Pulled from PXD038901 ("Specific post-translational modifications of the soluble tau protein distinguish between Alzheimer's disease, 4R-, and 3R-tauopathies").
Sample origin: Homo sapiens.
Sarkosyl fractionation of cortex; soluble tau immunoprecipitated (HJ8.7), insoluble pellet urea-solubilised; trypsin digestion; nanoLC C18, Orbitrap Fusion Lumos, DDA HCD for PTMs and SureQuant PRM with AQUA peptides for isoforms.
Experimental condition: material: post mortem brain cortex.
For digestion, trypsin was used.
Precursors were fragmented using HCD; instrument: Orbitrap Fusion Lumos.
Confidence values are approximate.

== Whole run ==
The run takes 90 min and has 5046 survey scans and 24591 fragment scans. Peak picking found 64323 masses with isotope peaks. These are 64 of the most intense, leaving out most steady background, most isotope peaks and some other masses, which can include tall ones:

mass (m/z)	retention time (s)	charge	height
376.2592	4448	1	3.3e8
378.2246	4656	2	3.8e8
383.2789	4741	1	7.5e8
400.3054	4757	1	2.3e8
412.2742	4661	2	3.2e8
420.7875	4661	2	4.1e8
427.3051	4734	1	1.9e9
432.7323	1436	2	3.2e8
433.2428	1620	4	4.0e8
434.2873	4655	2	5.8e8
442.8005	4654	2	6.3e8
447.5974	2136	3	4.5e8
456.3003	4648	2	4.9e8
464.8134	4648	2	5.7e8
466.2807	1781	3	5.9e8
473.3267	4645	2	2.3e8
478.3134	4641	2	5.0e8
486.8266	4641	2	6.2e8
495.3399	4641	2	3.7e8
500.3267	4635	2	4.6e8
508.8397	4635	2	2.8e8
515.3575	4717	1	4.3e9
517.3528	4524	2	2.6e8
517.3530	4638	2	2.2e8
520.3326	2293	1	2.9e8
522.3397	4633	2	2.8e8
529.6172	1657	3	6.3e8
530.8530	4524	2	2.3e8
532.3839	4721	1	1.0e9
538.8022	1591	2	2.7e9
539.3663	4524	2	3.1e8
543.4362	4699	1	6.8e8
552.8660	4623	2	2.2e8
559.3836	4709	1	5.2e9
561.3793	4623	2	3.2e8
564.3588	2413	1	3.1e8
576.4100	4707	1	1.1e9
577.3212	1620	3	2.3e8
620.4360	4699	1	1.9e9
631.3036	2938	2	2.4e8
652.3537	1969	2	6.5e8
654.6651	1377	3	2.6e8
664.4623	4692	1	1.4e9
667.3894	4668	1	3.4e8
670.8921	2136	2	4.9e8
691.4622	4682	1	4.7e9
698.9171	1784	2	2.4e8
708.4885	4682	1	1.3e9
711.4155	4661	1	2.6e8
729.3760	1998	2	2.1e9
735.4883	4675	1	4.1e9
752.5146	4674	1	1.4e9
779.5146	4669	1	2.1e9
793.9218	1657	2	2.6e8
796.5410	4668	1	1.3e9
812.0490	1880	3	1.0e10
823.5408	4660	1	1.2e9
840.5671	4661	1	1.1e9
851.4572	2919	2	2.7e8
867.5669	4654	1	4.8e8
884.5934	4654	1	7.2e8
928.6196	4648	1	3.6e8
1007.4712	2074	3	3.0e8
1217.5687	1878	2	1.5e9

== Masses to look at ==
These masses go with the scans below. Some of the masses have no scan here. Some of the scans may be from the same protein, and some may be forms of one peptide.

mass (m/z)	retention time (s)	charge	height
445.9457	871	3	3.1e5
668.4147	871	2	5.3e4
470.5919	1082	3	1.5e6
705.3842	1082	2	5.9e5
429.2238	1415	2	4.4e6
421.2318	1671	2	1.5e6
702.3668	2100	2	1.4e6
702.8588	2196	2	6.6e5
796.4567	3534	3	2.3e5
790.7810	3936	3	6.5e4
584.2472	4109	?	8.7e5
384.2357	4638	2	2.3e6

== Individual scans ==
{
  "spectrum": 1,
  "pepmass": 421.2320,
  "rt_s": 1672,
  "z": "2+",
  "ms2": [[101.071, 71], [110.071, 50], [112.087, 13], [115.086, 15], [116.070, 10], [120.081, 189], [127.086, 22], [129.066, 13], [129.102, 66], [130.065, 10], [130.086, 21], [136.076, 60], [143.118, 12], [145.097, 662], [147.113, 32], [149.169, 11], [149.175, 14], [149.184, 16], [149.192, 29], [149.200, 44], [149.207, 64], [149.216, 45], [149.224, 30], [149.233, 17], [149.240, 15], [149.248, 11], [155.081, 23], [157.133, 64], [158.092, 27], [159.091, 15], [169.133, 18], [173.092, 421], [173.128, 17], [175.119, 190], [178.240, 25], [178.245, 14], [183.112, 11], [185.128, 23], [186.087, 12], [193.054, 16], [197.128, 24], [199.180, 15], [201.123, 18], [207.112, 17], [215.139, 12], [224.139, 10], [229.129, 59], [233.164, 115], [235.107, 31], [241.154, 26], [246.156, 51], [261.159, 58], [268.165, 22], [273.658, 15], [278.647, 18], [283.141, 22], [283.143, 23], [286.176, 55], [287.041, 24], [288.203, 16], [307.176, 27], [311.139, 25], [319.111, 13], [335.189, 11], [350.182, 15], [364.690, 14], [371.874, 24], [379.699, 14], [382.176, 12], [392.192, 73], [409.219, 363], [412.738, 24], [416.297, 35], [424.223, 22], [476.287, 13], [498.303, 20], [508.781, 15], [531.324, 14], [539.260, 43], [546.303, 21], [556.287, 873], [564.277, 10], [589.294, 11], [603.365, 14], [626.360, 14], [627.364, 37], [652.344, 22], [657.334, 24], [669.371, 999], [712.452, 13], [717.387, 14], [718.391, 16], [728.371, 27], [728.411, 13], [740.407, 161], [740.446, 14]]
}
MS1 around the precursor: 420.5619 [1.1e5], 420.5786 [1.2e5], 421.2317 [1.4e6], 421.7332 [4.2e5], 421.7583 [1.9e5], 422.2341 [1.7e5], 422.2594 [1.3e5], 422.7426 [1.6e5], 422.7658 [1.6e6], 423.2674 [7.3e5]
Peak assignments:
ion	m/z
R-NH3 immonium	112.087
F immonium	120.081
Y immonium	136.076
a2+	145.097
b2-H2O+	155.081
int(AL-CO)	157.133
y1-NH3+	158.092
b2+	173.092
y1+	175.119
int(AL)	185.128
int(YA-CO)	207.112
y2-NH3+	229.129
int(LF-CO)	233.164
int(YA)	235.107
y2+	246.156
int(LF)	261.159
b3-H2O+	268.165
y4++	278.647
int(FY-CO)	283.143
b3+	286.176
int(FY)	311.139
y5++	335.189
int(FYA)	382.176
y3-NH3+	392.192
y3+	409.219
int(LFY)	424.223
y4-NH3+	539.260
y4+	556.287
y5-NH3+	652.344
y5+	669.371
y6+	740.407
Peptide: TALFYAR
Probability: 0.99
Source protein: Arf-GAP with GTPase, ANK repeat and PH domain-containing protein 2 (AGAP2, Q99490)

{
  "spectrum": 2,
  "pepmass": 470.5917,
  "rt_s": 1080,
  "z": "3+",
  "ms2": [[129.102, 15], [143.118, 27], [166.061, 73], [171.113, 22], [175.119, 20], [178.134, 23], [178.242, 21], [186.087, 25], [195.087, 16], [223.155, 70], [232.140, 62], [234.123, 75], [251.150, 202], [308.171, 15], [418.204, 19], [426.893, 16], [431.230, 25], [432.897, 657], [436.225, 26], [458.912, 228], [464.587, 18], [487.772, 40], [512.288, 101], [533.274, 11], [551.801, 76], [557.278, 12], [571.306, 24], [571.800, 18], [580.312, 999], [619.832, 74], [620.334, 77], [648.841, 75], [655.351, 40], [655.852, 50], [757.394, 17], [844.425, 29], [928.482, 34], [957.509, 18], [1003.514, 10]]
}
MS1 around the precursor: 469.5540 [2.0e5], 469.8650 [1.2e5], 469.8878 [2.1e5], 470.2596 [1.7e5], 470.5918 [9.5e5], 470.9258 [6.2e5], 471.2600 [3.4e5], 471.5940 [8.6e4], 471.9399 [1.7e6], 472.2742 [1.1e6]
Peak assignments:
ion	m/z
y1+	175.119
int(GQ)	186.087
int(HG)	195.087
a2+	223.155
y2+	232.140
b2+	251.150
b3+	308.171
y4+	418.204
y8++	431.230
y12+++	432.897
b4+	436.225
prec-H2O+++	464.587
y9++	487.772
y10++	551.801
y5-NH3+	557.278
y11-H2O++	571.306
y11-NH3++	571.800
y11++	580.312
y12++	648.841
y7-NH3+	757.394
y8-NH3+	844.425
y9-NH3+	957.509
Peptide: LHGQLSSLRGEGR
Probability: 0.99
Source protein: Arf-GAP with GTPase, ANK repeat and PH domain-containing protein 2 (AGAP2, Q99490)

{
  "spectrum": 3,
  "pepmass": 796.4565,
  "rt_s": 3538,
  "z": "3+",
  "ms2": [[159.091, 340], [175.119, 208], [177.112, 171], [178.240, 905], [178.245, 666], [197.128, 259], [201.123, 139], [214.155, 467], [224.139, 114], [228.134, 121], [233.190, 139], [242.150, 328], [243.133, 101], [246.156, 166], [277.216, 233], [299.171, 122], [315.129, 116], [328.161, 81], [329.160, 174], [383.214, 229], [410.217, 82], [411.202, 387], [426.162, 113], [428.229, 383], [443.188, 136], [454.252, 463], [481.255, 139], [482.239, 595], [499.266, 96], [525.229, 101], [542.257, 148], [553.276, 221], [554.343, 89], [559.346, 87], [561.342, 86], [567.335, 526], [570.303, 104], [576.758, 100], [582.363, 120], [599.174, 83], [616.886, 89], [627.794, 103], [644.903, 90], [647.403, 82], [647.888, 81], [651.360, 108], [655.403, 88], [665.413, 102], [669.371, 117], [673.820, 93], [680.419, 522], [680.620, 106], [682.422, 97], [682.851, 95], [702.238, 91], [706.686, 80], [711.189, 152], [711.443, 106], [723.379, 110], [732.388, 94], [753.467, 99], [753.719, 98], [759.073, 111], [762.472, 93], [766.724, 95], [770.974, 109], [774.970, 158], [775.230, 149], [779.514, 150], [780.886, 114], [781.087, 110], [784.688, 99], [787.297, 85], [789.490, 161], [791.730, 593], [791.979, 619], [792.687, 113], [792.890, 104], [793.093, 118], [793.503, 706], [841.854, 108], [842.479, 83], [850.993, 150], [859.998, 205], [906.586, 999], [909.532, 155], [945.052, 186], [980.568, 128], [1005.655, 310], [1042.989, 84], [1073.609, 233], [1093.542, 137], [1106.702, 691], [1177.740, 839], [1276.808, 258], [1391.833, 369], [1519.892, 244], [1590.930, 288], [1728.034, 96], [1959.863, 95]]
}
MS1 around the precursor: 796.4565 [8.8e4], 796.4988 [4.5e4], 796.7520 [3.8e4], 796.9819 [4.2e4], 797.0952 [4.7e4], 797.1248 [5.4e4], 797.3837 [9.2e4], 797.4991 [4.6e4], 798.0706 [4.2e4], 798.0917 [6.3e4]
Peak assignments:
ion	m/z
W immonium	159.091
y1+	175.119
int(TV)	201.123
a2+	214.155
b2-H2O+	224.139
int(VQ)	228.134
b2+	242.150
y2+	246.156
int(AVQ)	299.171
int(AQD)	315.129
int(QAQ)	328.161
int(WAA)	329.160
y3+	383.214
b3-H2O+	410.217
b3-NH3+	411.202
b3+	428.229
int(QAQD)	443.188
y4+	454.252
b4-H2O+	481.255
b4-NH3+	482.239
b4+	499.266
b5-NH3+	553.276
y5+	567.335
b5+	570.303
b6-H2O+	651.360
b6+	669.371
y6+	680.419
y7+	793.503
y16-H2O++	850.993
y16++	859.998
y8+	906.586
y17++	909.532
y18++	945.052
y19++	980.568
y9+	1005.655
y20++	1073.609
b10-H2O+	1093.542
y10+	1106.702
y11+	1177.740
y12+	1276.808
y13+	1391.833
y14+	1519.892
y15+	1590.930
Peptide: QLWAAVQAQDVATVLLLLAHAR
Probability: 0.99
Source protein: Arf-GAP with GTPase, ANK repeat and PH domain-containing protein 2 (AGAP2, Q99490)

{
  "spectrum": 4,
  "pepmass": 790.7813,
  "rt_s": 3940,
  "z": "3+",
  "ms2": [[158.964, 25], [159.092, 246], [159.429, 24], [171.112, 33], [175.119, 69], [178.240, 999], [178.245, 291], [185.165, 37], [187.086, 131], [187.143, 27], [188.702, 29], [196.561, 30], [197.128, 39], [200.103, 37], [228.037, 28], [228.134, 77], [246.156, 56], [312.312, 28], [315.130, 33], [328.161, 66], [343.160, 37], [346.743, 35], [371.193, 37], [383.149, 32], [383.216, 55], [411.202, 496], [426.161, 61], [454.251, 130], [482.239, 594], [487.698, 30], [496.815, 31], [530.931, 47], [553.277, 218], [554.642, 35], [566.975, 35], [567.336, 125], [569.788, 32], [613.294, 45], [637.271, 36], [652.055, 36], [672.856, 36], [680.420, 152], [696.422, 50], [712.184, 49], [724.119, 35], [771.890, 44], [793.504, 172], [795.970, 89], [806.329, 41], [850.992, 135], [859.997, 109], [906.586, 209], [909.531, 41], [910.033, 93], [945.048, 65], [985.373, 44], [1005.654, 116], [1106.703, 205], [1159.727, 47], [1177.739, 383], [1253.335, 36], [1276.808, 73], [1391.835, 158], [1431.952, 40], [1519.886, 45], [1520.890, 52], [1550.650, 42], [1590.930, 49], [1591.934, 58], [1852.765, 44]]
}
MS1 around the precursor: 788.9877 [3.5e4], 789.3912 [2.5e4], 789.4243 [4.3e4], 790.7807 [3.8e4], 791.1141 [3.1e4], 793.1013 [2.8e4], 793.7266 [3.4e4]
Compared with scan 3, the neutral mass is about 17.03 Da lighter. Shared peaks include that scan's y11+, y12+, y13+, y14+, y15+, y16++, y17++ and y18++. Moved by the same mass: scan 3's b3+ to 411.202, b4+ to 482.239, b5+ to 553.277.
Peak assignments:
ion	m/z
W immonium	159.092
int(AV)	171.112
y1+	175.119
a2+	197.128
int(QA)	200.103
int(VQ)	228.134
y2+	246.156
int(AQD)	315.130
int(QAQ)	328.161
int(QDV)	343.160
y3+	383.216
b3+	411.202
y4+	454.251
b4+	482.239
b5+	553.277
y5+	567.336
y6+	680.420
y13++	696.422
y7+	793.504
y15++	795.970
y16-H2O++	850.992
y16++	859.997
y8+	906.586
y17++	909.531
y18++	945.048
y9+	1005.654
y10+	1106.703
y11-H2O+	1159.727
y11+	1177.739
y12+	1276.808
y13+	1391.835
y14+	1519.886
y14+ M+1	1520.890
y15+	1590.930
y15+ M+1	1591.934
Peptide: (pyro)-QLWAAVQAQDVATVLLLLAHAR
Probability: 0.99
Source protein: Arf-GAP with GTPase, ANK repeat and PH domain-containing protein 2 (AGAP2, Q99490)

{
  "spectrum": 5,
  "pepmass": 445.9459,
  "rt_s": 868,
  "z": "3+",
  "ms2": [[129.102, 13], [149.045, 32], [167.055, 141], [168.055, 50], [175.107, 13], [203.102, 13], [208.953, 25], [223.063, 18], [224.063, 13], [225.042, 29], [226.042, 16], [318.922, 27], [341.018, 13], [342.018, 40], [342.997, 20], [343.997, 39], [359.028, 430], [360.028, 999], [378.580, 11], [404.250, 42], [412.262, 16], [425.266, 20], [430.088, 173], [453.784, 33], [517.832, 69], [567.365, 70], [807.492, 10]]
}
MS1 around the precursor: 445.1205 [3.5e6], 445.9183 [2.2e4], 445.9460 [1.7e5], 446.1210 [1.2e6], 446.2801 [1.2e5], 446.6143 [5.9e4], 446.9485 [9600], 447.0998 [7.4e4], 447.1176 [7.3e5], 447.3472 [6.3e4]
Peak assignments:
ion	m/z
a2+	175.107
b2+	203.102
y10+++	378.580
y7++	404.250
y11+++	412.262
y8++	453.784
y9++	517.832
y10++	567.365
y7+	807.492
Peptide: TTVKVPGKRPPR
Probability: 0.90
Source protein: Arf-GAP with GTPase, ANK repeat and PH domain-containing protein 2 (AGAP2, Q99490) (or a close relative)

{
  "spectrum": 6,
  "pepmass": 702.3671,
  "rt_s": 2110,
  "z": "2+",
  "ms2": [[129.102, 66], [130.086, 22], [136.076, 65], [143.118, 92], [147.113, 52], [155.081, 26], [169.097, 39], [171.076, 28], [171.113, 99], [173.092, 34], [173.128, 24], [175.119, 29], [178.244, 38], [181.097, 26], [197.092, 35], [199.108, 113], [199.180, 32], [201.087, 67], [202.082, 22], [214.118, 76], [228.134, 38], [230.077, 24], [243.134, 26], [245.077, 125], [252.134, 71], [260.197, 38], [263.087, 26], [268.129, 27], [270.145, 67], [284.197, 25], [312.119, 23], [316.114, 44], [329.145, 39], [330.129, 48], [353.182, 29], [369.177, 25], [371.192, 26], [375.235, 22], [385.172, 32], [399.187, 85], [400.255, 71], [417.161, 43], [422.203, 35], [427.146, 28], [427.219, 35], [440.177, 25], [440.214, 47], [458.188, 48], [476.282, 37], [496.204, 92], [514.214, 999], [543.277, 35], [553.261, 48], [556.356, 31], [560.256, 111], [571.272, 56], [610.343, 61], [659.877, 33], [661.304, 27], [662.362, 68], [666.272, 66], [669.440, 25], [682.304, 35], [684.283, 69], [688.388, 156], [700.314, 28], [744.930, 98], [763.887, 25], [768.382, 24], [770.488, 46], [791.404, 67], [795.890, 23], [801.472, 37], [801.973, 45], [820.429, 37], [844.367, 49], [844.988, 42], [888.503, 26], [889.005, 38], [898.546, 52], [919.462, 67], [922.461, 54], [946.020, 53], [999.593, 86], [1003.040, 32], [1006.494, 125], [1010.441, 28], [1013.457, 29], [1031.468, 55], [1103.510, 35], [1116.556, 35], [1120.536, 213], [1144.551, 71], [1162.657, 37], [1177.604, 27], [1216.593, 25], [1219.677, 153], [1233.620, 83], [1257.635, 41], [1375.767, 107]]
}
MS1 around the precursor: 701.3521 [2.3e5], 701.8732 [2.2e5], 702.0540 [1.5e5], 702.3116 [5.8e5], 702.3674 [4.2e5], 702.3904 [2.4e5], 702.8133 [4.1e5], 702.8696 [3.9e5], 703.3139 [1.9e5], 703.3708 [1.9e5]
Peak assignments:
ion	m/z
a2+	143.118
b2+	171.113
y1+	175.119
b3+	284.197
y3+	375.235
y4+	476.282
y5+	662.362
y6+	791.404
y7+	919.462
y8+	1006.494
y9-NH3+	1103.510
y9+	1120.536
y10-NH3+	1216.593
y10+	1233.620
Peptide: AVINSQEWTLSR
Probability: 0.99
Source protein: Arf-GAP with GTPase, ANK repeat and PH domain-containing protein 2 (AGAP2, Q99490)
Likely also present: VNNSSLIGVGYTQTLRPGVK, charge 3, m/z 701.72; its peaks: y1+ 147.113, b2+ 214.118, y4+ 400.255, y5+ 556.356, y6+ 669.440, y7+ 770.488, y8+ 898.546, y9+ 999.593, y10+ 1162.657, y11+ 1219.677, y13+ 1375.767

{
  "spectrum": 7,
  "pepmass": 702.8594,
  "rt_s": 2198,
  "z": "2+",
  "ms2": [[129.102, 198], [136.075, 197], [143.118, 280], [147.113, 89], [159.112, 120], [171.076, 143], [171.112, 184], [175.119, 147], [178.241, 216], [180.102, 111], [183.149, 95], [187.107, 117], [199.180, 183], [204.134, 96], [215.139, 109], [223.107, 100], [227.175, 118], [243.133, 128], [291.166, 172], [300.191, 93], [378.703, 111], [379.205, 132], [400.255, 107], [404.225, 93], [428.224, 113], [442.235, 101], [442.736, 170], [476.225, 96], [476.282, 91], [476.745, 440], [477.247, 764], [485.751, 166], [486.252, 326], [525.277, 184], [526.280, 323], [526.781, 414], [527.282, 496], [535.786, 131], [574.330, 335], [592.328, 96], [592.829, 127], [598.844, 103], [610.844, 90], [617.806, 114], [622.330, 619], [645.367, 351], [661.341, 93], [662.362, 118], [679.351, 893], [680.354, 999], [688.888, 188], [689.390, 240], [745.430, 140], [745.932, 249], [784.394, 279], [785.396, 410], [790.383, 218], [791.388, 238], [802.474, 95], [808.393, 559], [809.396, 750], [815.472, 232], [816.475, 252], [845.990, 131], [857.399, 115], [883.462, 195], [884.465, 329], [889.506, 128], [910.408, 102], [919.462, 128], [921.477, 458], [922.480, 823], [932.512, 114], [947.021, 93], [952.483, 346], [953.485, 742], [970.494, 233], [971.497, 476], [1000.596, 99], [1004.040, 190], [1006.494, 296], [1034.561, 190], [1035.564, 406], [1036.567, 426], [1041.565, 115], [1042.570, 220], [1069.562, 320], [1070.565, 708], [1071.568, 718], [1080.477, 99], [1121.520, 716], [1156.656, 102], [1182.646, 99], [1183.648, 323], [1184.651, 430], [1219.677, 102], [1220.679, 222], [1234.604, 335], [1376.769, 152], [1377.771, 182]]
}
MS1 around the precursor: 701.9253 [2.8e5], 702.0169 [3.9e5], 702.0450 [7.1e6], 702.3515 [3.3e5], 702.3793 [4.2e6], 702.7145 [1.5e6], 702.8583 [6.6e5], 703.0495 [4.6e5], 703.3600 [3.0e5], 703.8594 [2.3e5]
Relative to scan 6, this peptide measures about 0.98 Da heavier. The peaks in common include scan 6's b2+, y1+, y4+, y5+, y7+ and y8+. Shifted by that mass: scan 6's y9+ to 1121.520, y10+ to 1234.604.
Peak assignments:
ion	m/z
a2+	143.118
b2+	171.112
y1+	175.119
y4+	476.282
b5+	486.252
y10++	617.806
y5+	662.362
y7+	919.462
y8+	1006.494
y9+	1121.520
y10+	1234.604
Peptide: AVIN(deam)SQEWTLSR
Probability: 0.90
Source protein: Arf-GAP with GTPase, ANK repeat and PH domain-containing protein 2 (AGAP2, Q99490)

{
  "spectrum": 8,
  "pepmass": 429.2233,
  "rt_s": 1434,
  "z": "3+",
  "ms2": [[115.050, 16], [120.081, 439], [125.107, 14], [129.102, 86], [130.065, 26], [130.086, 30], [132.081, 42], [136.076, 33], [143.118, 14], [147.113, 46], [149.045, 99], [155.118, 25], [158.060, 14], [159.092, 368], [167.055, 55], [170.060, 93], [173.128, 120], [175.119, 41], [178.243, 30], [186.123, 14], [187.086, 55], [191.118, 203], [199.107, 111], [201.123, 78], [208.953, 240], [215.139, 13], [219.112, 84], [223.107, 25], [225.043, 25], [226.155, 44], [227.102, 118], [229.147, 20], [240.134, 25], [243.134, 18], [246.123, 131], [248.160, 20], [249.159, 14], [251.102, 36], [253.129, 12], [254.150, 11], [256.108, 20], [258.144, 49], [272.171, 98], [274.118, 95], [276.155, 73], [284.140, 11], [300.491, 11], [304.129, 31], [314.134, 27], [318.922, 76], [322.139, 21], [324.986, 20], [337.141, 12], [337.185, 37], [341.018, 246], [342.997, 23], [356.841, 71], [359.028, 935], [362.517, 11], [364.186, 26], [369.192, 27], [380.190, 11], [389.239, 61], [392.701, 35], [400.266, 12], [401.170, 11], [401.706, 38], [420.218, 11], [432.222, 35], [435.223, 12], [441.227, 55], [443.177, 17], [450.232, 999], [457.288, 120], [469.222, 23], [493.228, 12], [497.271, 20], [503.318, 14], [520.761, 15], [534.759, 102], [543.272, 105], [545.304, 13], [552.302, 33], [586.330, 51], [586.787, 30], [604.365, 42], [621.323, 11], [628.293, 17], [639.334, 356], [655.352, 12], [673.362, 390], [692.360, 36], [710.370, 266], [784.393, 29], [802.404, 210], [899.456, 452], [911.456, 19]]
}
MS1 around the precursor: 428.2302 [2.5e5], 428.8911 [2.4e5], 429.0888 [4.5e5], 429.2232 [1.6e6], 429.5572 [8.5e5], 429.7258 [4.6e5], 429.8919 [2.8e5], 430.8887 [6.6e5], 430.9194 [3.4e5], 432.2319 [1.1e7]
Peak assignments:
ion	m/z
W immonium	159.092
a2+	173.128
y1+	175.119
int(GK)	186.123
int(PE-CO)	199.107
b2+	201.123
int(KP)	226.155
int(PE)	227.102
y4++	229.147
int(SW-CO)	246.123
int(SW-H2O)	256.108
y2+	272.171
int(SW)	274.118
int(WP)	284.140
y8+++	300.491
int(PES)	314.134
y6++	337.185
y9+++	362.517
b3-H2O+	369.192
y7-H2O++	392.701
y3+	400.266
y7++	401.706
y8-H2O++	441.227
int(PESE)	443.177
y8++	450.232
y4+	457.288
y9-NH3++	534.759
y9++	543.272
y5+	586.330
y10++	586.787
int(PESEGK)	628.293
y6-H2O+	655.352
y6+	673.362
y7-H2O+	784.393
y7+	802.404
y8+	899.456
Peptide: LSWPESEGKPR
Probability: 0.99
Source protein: Arf-GAP with GTPase, ANK repeat and PH domain-containing protein 2 (AGAP2, Q99490)
Likely also present: FASYIEK, charge 2, m/z 429.22; its peaks: y1+ 147.113, b2+ 219.112, y2+ 276.155, y3+ 389.239, y4+ 552.302, y5+ 639.334, y6+ 710.370

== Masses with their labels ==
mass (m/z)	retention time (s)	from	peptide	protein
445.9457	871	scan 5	TTVKVPGKRPPR	AGAP2 (or a close relative)
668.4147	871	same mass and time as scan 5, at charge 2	TTVKVPGKRPPR	AGAP2 (or a close relative)
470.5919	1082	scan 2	LHGQLSSLRGEGR	AGAP2
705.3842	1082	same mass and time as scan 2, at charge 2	LHGQLSSLRGEGR	AGAP2
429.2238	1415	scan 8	LSWPESEGKPR	AGAP2
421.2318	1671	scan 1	TALFYAR	AGAP2
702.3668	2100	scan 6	AVINSQEWTLSR	AGAP2
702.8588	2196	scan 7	AVIN(deam)SQEWTLSR	AGAP2
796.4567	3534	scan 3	QLWAAVQAQDVATVLLLLAHAR	AGAP2
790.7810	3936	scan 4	(pyro)-QLWAAVQAQDVATVLLLLAHAR	AGAP2
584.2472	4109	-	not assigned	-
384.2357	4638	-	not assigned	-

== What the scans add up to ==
- Scans 1, 2, 3, 4, 5, 6, 7 and 8: 6 peptides of Arf-GAP with GTPase, ANK repeat and PH domain-containing protein 2 (AGAP2, Q99490). These scans cover residues 210-220, 391-402, 493-505, 731-742, 1057-1078 and 1126-1132 of its 1192 residues. 1 of the peptides could also come from a close relative.